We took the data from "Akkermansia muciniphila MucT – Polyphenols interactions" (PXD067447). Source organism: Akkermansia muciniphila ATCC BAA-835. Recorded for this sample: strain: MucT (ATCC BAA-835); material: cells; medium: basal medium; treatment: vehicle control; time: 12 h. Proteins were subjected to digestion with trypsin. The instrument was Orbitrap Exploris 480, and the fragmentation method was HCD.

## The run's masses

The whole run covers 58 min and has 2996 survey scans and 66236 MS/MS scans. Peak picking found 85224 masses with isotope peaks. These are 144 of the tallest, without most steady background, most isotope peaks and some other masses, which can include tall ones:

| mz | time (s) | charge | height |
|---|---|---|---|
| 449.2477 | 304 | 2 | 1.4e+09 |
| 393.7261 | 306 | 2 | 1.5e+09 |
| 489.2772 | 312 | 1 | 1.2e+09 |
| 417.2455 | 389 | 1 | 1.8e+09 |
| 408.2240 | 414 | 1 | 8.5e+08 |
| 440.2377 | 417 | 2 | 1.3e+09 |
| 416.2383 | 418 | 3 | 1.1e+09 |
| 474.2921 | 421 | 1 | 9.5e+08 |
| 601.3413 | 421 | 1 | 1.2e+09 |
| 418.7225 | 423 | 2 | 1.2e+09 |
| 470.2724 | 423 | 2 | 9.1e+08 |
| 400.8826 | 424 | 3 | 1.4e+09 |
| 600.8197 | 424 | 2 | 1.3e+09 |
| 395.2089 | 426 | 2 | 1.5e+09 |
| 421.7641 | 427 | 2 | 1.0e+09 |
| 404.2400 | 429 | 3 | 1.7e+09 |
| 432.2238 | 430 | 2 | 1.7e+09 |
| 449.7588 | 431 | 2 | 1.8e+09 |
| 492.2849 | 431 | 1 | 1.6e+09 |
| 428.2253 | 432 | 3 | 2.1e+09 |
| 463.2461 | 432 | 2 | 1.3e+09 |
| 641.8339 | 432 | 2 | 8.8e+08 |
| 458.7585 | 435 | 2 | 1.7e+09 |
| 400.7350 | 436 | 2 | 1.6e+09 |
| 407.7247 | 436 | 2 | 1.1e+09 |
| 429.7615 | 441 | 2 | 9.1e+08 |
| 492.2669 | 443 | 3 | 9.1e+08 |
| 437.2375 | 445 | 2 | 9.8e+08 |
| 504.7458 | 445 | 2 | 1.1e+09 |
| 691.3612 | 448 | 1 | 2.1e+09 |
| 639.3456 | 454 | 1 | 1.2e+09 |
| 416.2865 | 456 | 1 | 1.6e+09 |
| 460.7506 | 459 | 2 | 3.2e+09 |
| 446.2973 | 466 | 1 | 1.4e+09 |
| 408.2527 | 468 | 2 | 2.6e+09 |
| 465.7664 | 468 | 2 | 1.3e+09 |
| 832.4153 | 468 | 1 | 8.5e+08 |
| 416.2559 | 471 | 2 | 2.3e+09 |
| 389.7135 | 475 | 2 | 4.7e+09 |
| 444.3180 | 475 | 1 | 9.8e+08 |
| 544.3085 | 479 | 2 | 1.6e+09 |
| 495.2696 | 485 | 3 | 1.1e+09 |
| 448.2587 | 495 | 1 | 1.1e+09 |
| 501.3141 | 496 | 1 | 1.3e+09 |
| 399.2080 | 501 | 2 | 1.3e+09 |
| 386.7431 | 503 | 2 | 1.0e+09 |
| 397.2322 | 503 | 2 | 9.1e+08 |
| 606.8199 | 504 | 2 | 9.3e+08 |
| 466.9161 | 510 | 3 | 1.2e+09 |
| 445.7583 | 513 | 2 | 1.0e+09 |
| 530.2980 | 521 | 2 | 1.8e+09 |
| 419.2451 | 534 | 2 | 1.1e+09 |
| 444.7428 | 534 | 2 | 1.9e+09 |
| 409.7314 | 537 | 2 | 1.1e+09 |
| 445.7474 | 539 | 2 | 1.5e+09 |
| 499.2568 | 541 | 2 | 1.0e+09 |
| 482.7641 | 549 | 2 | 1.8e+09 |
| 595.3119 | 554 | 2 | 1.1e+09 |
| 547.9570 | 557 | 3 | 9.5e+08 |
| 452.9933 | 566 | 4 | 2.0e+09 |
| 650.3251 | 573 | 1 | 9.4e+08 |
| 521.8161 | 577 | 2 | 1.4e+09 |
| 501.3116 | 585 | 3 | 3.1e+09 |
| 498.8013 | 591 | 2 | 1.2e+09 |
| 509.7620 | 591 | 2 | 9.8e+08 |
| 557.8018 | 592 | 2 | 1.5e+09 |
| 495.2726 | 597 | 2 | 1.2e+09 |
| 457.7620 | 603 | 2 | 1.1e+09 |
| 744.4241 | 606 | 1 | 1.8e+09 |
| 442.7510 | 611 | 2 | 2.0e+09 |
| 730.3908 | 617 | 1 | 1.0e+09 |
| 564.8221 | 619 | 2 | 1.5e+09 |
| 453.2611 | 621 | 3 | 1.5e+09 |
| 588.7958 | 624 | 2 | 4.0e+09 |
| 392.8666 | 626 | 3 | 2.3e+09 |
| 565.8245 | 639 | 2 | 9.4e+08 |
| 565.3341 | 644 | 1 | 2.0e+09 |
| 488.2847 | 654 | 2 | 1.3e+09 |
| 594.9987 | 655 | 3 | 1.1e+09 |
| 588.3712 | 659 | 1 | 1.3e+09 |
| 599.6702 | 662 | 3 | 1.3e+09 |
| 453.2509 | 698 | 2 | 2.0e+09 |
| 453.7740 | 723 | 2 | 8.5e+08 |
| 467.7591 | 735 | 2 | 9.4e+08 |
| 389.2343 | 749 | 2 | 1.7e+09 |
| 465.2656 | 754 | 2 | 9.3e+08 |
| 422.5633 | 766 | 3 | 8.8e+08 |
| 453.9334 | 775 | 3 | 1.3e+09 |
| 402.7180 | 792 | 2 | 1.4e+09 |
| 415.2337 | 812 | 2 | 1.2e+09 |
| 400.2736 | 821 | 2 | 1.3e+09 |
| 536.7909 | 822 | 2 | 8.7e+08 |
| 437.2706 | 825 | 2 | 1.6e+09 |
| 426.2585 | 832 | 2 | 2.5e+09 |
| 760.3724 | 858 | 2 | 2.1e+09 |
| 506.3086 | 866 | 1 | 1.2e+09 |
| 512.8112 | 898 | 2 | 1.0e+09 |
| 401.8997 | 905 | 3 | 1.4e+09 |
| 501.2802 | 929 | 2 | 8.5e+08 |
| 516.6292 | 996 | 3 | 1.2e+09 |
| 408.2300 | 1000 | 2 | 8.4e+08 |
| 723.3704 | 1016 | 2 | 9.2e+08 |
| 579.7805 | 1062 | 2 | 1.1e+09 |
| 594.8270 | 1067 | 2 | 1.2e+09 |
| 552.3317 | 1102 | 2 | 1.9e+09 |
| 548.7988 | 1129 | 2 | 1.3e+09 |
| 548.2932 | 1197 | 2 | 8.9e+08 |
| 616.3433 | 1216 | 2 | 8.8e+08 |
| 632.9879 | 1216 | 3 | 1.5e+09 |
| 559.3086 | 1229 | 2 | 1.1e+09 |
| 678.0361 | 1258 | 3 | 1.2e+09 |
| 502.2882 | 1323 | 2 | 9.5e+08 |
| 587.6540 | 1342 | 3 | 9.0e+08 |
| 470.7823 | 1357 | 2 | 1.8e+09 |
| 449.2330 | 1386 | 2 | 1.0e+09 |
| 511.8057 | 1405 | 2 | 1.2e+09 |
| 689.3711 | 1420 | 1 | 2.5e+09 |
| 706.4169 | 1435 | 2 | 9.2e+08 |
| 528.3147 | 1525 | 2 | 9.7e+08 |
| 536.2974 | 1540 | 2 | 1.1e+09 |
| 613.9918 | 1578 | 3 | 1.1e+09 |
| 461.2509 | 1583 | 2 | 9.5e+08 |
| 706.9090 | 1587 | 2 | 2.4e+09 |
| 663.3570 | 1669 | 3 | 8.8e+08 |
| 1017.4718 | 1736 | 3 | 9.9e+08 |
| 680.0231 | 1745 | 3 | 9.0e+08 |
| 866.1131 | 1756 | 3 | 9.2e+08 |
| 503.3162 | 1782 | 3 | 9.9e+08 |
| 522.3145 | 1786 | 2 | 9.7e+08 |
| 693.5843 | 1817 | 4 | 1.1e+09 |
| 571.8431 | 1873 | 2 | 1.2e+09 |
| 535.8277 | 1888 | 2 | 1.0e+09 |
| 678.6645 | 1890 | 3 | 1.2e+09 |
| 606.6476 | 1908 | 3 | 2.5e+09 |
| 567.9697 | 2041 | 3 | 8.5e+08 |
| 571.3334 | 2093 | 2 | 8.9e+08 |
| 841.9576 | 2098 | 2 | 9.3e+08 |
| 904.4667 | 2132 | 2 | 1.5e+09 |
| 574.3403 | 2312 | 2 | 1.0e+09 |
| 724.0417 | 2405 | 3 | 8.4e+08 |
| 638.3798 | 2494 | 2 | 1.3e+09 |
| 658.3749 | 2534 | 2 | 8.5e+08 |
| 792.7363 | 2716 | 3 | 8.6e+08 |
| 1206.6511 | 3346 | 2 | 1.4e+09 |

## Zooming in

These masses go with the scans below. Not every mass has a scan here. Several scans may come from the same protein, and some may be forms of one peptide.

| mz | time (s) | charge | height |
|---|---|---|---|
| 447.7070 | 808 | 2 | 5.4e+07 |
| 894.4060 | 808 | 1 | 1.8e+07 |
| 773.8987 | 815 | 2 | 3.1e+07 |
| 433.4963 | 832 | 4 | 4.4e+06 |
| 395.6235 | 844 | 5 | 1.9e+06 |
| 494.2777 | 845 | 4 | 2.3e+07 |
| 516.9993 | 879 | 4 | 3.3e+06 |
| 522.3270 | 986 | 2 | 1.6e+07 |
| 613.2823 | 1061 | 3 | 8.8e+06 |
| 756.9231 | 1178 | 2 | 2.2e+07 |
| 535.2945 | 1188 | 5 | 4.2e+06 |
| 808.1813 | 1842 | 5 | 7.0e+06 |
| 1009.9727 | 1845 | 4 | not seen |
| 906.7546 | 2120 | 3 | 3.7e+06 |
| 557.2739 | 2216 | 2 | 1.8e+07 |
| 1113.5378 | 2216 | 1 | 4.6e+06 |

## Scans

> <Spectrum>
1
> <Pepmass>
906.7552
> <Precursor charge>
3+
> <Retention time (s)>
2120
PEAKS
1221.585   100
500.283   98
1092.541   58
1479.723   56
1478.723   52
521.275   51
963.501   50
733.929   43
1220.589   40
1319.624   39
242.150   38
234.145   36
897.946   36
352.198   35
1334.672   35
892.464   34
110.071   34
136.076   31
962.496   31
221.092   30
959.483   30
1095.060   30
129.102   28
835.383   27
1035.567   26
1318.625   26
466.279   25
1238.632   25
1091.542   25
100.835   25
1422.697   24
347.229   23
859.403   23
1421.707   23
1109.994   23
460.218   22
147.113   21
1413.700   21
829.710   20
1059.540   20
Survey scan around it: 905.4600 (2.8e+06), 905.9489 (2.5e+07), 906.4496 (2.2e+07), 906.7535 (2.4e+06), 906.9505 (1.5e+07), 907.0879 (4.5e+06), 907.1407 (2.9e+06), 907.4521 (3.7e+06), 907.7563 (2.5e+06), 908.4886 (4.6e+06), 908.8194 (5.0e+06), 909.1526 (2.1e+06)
Ion assignments:
  500.283 y4
  352.198 b3
  110.071 Imm-H
  136.076 Imm-Y
  129.102 y1-H2O
  835.383 y19+++
  859.403 b7
  1109.994 b17++
  147.113 y1
  1413.700 y11
Likeliest peptide: TLHTQYDWEMPEWVRMDPQQK (confidence 90%)
From: Sulfatase (Amuc_1033, B2UQX4)

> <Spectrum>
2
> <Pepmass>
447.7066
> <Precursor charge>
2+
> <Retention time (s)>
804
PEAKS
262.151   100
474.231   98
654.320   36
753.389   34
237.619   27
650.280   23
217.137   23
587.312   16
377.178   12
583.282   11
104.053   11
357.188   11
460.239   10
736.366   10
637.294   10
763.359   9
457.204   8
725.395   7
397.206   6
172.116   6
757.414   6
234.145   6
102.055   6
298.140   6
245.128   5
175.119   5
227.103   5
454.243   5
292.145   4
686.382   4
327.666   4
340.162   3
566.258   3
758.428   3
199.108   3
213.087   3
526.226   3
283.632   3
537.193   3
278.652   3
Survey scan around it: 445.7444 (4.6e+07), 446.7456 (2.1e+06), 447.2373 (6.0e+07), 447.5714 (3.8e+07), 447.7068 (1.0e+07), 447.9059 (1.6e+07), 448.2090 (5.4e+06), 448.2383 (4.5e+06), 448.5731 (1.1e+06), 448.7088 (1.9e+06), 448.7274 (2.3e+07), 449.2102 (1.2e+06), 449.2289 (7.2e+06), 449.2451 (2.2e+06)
Ion assignments:
  650.280 y6
  217.137 a2
  104.053 Imm-M
  460.239 y4
  763.359 y7
  234.145 y2
  102.055 Imm-E
  245.128 b2
Likeliest peptide: MLSCPESK (confidence 99%)
From: Sulfatase (Amuc_1033, B2UQX4)
Apparently also in the isolation window: KNNPEAVIPDSR, charge 3, m/z 447.24; its peaks: y1 175.119, y2 262.151, b3 357.188, y3 377.178, b4 454.243, y4 474.231, b5 583.282, y5 587.312, b6 654.320, y6 686.382, b7 753.389, y7 757.414

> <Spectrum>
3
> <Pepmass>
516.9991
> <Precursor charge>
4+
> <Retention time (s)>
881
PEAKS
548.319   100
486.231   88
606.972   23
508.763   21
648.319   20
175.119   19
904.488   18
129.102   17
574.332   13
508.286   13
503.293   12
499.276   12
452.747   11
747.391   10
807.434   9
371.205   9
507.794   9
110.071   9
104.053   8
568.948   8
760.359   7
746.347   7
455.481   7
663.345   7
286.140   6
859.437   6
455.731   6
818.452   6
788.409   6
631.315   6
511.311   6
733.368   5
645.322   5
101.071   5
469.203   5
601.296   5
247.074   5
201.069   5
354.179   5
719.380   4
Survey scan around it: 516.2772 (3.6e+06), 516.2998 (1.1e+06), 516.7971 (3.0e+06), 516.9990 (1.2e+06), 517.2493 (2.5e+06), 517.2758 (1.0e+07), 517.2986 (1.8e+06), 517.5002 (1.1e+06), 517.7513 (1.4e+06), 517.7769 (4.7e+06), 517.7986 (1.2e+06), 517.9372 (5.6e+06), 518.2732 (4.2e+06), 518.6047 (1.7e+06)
Ion assignments:
  606.972 y14+++
  175.119 y1
  110.071 Imm-H
  104.053 Imm-M
  455.481 y14++++
  455.731 y14++++ isotope
  788.409 y6
  511.311 y4
  733.368 y11++
  645.322 y15+++
  101.071 Imm-Q
  247.074 b2
Likeliest peptide: MDPQQKEAWYNYHKAR (confidence 90%)
From: Sulfatase (Amuc_1033, B2UQX4)
Apparently also in the isolation window: RVDDPYLR, charge 2, m/z 517.28; its peaks: b3 371.205, b4 486.231, y4 548.319, y5 663.345, b6 746.347

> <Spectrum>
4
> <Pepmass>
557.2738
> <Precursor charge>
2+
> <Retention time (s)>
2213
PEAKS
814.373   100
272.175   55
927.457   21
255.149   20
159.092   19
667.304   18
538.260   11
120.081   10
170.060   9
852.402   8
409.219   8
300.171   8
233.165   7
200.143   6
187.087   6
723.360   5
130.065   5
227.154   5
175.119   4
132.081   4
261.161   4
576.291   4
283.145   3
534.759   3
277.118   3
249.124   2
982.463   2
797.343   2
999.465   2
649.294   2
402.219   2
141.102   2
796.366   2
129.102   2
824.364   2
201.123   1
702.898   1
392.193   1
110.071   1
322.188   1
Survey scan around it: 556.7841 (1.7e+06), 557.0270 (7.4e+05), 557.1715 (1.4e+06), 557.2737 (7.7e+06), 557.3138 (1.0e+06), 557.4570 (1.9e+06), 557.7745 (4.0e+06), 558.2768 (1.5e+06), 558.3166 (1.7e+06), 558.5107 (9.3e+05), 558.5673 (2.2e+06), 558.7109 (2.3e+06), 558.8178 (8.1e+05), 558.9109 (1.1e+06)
Ion assignments:
  814.373 y6
  272.175 a2
  927.457 y7
  159.092 Imm-W
  667.304 y5
  538.260 y4
  120.081 Imm-F
  409.219 y3
  300.171 b2
  233.165 internal IF-CO
  175.119 y1
  261.161 internal IF
  277.118 internal FE
  249.124 internal FE-CO
  797.343 y6-NH3
  649.294 y5-H2O
  796.366 y6-H2O
  392.193 y3-NH3
  322.188 y2
Likeliest peptide: WIFEESFR (confidence 99%)
From: Sulfatase (Amuc_1033, B2UQX4)

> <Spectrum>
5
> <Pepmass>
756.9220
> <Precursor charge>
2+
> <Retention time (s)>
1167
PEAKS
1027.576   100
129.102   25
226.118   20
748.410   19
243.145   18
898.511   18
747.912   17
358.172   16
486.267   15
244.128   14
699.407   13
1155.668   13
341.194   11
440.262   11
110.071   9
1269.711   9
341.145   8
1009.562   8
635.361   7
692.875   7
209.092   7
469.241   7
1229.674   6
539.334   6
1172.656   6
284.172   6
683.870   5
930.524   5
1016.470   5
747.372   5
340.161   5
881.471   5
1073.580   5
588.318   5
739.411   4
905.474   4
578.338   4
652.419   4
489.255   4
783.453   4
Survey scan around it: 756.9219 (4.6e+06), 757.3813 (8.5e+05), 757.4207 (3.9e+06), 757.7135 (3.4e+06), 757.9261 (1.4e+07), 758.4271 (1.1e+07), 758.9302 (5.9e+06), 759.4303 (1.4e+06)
Ion assignments:
  1027.576 y9
  129.102 y1-H2O
  226.118 b2-H2O
  748.410 p-NH3++
  243.145 internal KN
  747.912 p-H2O++
  358.172 b3
  486.267 b4
  244.128 b2
  699.407 y12++
  1155.668 y10
  341.194 y3
  440.262 y4
  110.071 Imm-H
  1269.711 y11
  341.145 b3-NH3
  635.361 y11++
  469.241 b4-NH3
  1229.674 b11
  539.334 y5
  1172.656 b10
  284.172 y2
  683.870 b12++
  930.524 y8
  340.161 b3-H2O
  1073.580 b9
  588.318 internal PFMLV
  578.338 y10++
  652.419 y6
  489.255 internal PFML
  783.453 y7
Likeliest peptide: DKNKPFMLVVGHK (confidence 99%)
From: Sulfatase (Amuc_1033, B2UQX4)

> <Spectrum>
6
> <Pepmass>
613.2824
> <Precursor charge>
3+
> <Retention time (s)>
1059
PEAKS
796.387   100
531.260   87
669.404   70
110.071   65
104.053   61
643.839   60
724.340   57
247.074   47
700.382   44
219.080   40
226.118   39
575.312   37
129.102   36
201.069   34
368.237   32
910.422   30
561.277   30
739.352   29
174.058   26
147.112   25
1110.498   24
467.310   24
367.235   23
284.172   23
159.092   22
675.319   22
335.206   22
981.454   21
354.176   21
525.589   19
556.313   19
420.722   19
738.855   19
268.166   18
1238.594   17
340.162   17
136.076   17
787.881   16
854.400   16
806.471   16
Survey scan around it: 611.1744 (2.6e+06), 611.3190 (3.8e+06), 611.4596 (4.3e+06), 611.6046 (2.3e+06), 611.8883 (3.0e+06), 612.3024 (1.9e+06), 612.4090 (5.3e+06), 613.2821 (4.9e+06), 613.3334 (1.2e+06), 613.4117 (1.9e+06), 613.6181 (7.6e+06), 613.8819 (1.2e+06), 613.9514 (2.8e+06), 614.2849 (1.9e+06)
Compared with scan 3, this peptide measures about 227.14 Da lighter. The peaks in common include that scan's b2. Moved by the same mass, divided by the ion's charge: that scan's y4 to 284.172 (y2 here), y6 to 561.277 (y4 here), y14+++ to 531.260 (y12+++ here).
Ion assignments:
  796.387 y12++
  531.260 y12+++
  110.071 Imm-H
  104.053 Imm-M
  724.340 y5
  247.074 b2
  219.080 a2
  226.118 internal PQ
  129.102 y1-H2O
  910.422 y6
  561.277 y4
  739.352 y11-NH3++
  147.112 y1
  1110.498 y8
  284.172 y2
  159.092 Imm-W
  675.319 y10-NH3++
  981.454 y7
  354.176 internal PQQ
  738.855 y11-H2O++
  1238.594 y9
  136.076 Imm-Y
Likeliest peptide: MDPQQKEAWYNYHK (confidence 99%)
From: Sulfatase (Amuc_1033, B2UQX4)

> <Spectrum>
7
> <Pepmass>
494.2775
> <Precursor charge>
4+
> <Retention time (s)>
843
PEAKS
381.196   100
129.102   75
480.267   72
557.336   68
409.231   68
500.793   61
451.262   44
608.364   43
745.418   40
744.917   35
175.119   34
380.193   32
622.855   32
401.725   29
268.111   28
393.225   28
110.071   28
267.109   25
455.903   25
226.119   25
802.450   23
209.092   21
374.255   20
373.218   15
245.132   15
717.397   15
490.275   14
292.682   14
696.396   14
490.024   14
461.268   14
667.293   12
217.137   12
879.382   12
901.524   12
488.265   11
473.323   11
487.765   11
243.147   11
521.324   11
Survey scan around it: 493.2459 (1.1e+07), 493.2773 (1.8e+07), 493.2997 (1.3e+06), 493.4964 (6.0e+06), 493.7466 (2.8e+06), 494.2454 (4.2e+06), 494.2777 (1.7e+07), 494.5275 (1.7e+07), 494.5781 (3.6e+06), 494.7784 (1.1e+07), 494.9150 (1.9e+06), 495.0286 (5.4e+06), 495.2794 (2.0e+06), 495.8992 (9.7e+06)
Compared with scan 5, this peptide measures about 461.25 Da heavier. Moved by the same mass: scan 5's y2 to 745.418 (y6 here), y3 to 802.450 (y7 here), y4 to 901.524 (y8 here).
Ion assignments:
  480.267 y4
  557.336 y10++
  409.231 y3
  500.793 y9++
  451.262 y8++
  608.364 y5
  745.418 y6
  744.917 y13++
  175.119 y1
  622.855 y11++
  401.725 y7++
  393.225 internal VVGH
  110.071 Imm-H
  226.119 b2-H2O
  802.450 y7
  373.218 y6++
  245.132 internal ML
  490.275 p-NH3++++ isotope
  696.396 y12++
  490.024 p-NH3++++
  217.137 internal ML-CO
  901.524 y8
  488.265 b8++ isotope
  487.765 b8++
  243.147 internal KN
Likeliest peptide: DKNKPFMLVVGHKAPHR (confidence 98%)
From: Sulfatase (Amuc_1033, B2UQX4)

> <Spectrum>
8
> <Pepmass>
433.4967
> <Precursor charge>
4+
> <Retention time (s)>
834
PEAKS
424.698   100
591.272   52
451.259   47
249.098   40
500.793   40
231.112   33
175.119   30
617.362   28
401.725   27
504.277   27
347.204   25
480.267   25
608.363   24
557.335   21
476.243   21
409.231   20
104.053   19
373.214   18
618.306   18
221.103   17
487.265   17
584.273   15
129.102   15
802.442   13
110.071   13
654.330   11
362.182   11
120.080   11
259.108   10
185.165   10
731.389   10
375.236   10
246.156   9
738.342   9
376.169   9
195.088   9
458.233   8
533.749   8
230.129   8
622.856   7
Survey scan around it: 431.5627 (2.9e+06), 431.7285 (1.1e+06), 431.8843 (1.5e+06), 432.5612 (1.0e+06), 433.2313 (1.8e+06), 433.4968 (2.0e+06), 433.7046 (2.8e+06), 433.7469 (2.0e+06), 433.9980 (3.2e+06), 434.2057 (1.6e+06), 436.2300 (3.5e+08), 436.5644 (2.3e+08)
Relative to scan 7, this peptide measures about 243.12 Da lighter. Recurring here: scan 7's y5, y6++, y7, y7++, y8++, y9++, y10++ and y11++.
Ion assignments:
  451.259 y8++
  500.793 y9++
  175.119 y1
  401.725 y7++
  480.267 y4
  608.363 y5
  557.335 y10++
  409.231 y3
  104.053 Imm-M
  373.214 y6++
  618.306 b5
  487.265 b4
  802.442 y7
  110.071 Imm-H
  120.080 Imm-F
  731.389 b6
  376.169 internal PFM
  195.088 internal GH
  622.856 y11++
Likeliest peptide: NKPFMLVVGHKAPHR (confidence 99%)
From: Sulfatase (Amuc_1033, B2UQX4)

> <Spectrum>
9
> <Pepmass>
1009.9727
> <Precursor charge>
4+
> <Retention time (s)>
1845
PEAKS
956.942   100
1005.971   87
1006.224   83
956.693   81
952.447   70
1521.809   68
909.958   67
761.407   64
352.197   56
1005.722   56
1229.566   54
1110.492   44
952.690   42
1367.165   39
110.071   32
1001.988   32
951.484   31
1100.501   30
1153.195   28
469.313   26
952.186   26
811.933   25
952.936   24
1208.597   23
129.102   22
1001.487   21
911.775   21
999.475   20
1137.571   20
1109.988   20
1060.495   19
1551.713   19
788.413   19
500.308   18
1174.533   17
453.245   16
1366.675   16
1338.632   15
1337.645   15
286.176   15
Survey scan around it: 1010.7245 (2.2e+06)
Ion assignments:
  1005.971 p-NH3++++ isotope
  1006.224 p-NH3++++ 2nd isotope
  909.958 y14++
  352.197 b3
  1005.722 p-NH3++++
  1110.492 b17++ isotope
  1367.165 y21++ isotope
  110.071 Imm-H
  951.484 y7
  1208.597 y9
  1137.571 y8
  1109.988 b17++
  788.413 y6
  1174.533 b9
  453.245 b4
  1366.675 y21++
  1337.645 y10
Likeliest peptide: TLHTQYDWEMPEWVRMDPQQKEAWYNYHKAR (confidence 90%)
From: Sulfatase (Amuc_1033, B2UQX4)

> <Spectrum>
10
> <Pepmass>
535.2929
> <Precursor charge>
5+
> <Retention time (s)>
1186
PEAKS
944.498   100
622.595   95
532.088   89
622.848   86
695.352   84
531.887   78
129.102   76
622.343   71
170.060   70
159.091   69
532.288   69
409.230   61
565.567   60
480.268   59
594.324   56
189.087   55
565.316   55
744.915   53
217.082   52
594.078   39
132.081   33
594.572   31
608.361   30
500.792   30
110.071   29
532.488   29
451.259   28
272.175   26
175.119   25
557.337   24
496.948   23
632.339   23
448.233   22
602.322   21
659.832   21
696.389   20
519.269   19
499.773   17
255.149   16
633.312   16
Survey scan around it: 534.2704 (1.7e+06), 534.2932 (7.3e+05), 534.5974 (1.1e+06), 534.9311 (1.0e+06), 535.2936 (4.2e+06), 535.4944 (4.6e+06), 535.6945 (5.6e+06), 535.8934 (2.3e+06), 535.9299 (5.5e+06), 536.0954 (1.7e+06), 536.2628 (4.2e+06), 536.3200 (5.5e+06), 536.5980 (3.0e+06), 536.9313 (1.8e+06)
Against scan 7, this peptide measures about 698.35 Da heavier. Recurring here: scan 7's y3, y4, y5, y8++, y9++, y10++, y12++ and y13++.
Ion assignments:
  532.088 p-NH3^5 isotope
  531.887 p-NH3^5
  159.091 Imm-W
  532.288 p-NH3^5 2nd isotope
  409.230 y3
  480.268 y4
  744.915 y13++
  608.361 y5
  500.792 y9++
  110.071 Imm-H
  532.488 p-NH3^5 3rd isotope
  451.259 y8++
  272.175 a2
  175.119 y1
  557.337 y10++
  496.948 y13+++
  632.339 b10-H2O++
  696.389 y12++
Likeliest peptide: WLDQRDKNKPFMLVVGHKAPHR (confidence 90%)
From: Sulfatase (Amuc_1033, B2UQX4)
Apparently also in the isolation window: SEADMKPLTNAAVCR, charge 3, m/z 535.93; its peaks: b2 217.082, y4 448.233, y5 519.269, y6 633.312, y9 944.498

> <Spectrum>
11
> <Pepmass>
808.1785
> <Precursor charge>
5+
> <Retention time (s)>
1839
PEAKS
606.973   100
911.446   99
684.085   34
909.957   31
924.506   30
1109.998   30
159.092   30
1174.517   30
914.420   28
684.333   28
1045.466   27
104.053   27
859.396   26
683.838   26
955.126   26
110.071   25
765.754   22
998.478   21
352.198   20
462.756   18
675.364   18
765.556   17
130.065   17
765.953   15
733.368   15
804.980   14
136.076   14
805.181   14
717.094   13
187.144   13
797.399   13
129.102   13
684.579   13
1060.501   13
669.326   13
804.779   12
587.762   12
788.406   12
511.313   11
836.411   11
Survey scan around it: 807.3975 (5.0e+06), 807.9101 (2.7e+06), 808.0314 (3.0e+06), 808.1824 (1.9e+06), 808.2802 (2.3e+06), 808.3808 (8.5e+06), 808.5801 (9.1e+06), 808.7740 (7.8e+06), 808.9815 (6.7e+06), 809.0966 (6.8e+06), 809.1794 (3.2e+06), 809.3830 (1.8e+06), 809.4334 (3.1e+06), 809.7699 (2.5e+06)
The same neutral mass as scan 9, at another charge and at about the same time. Shared peaks include that scan's b3, b9, b17++ and y14++.
Ion assignments:
  606.973 y14+++
  911.446 y21+++
  909.957 y14++
  1109.998 b17++
  159.092 Imm-W
  1174.517 b9
  1045.466 b8
  104.053 Imm-M
  859.396 b7
  955.126 y22+++
  110.071 Imm-H
  352.198 b3
  733.368 y11++
  804.980 p-NH3^5 isotope
  136.076 Imm-Y
  805.181 p-NH3^5 2nd isotope
  187.144 a2
  797.399 y12++
  669.326 y10++
  804.779 p-NH3^5
  587.762 b9++
  511.313 y4
Likeliest peptide: TLHTQYDWEMPEWVRMDPQQKEAWYNYHKAR (confidence 90%)
From: Sulfatase (Amuc_1033, B2UQX4)

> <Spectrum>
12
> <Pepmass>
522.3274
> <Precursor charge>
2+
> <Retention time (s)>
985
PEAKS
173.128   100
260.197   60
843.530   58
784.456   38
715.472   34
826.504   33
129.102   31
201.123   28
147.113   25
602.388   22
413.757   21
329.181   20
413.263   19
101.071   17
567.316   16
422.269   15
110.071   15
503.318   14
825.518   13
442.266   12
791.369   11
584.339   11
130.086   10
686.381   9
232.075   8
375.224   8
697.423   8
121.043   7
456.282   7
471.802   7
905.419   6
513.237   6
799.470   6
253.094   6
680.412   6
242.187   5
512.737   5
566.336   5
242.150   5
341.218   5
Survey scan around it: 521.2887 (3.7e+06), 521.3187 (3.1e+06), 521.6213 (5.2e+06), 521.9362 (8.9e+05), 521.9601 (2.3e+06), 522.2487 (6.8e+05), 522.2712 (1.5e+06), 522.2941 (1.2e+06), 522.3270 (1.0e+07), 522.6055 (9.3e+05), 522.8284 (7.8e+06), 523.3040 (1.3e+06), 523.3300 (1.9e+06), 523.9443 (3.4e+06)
Ion assignments:
  173.128 a2
  260.197 y2
  843.530 y7
  784.456 b7
  715.472 y6
  826.504 y7-NH3
  129.102 y1-H2O
  201.123 b2
  147.113 y1
  602.388 y5
  413.757 y7-NH3++
  329.181 b3
  413.263 y7-H2O++
  101.071 Imm-Q
  422.269 y7++
  503.318 y4
  825.518 y7-H2O
  442.266 b4
  130.086 y1-NH3
  375.224 y3
  456.282 internal LVKD
  471.802 y8++
  242.187 y2-H2O
  242.150 internal QL
  341.218 internal VQL
Likeliest peptide: TVQLVKDIK (confidence 99%)
From: Sulfatase (Amuc_1033, B2UQX4)

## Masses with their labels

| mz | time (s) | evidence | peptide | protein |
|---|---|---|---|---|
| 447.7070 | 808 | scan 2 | MLSCPESK | Sulfatase (B2UQX4) |
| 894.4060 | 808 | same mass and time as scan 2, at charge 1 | MLSCPESK | Sulfatase (B2UQX4) |
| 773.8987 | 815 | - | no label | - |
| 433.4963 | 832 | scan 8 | NKPFMLVVGHKAPHR | Sulfatase (B2UQX4) |
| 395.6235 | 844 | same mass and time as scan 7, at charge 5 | DKNKPFMLVVGHKAPHR | Sulfatase (B2UQX4) |
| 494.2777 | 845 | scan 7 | DKNKPFMLVVGHKAPHR | Sulfatase (B2UQX4) |
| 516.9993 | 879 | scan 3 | MDPQQKEAWYNYHKAR | Sulfatase (B2UQX4) |
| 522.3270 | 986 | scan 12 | TVQLVKDIK | Sulfatase (B2UQX4) |
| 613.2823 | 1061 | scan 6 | MDPQQKEAWYNYHK | Sulfatase (B2UQX4) |
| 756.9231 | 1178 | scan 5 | DKNKPFMLVVGHK | Sulfatase (B2UQX4) |
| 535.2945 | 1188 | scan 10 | WLDQRDKNKPFMLVVGHKAPHR | Sulfatase (B2UQX4) |
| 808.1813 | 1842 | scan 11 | TLHTQYDWEMPEWVRMDPQQKEAWYNYHKAR | Sulfatase (B2UQX4) |
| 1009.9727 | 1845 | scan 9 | TLHTQYDWEMPEWVRMDPQQKEAWYNYHKAR | Sulfatase (B2UQX4) |
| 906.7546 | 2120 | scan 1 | TLHTQYDWEMPEWVRMDPQQK | Sulfatase (B2UQX4) |
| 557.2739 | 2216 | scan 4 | WIFEESFR | Sulfatase (B2UQX4) |
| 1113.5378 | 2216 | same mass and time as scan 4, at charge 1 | WIFEESFR | Sulfatase (B2UQX4) |

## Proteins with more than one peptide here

- Scans 1, 2, 3, 4, 5, 6, 7, 8, 9, 10, 11 and 12: 11 peptides of Sulfatase (Amuc_1033, B2UQX4). These scans cover residues 201-222, 289-336 and 407-414 of its 581 residues.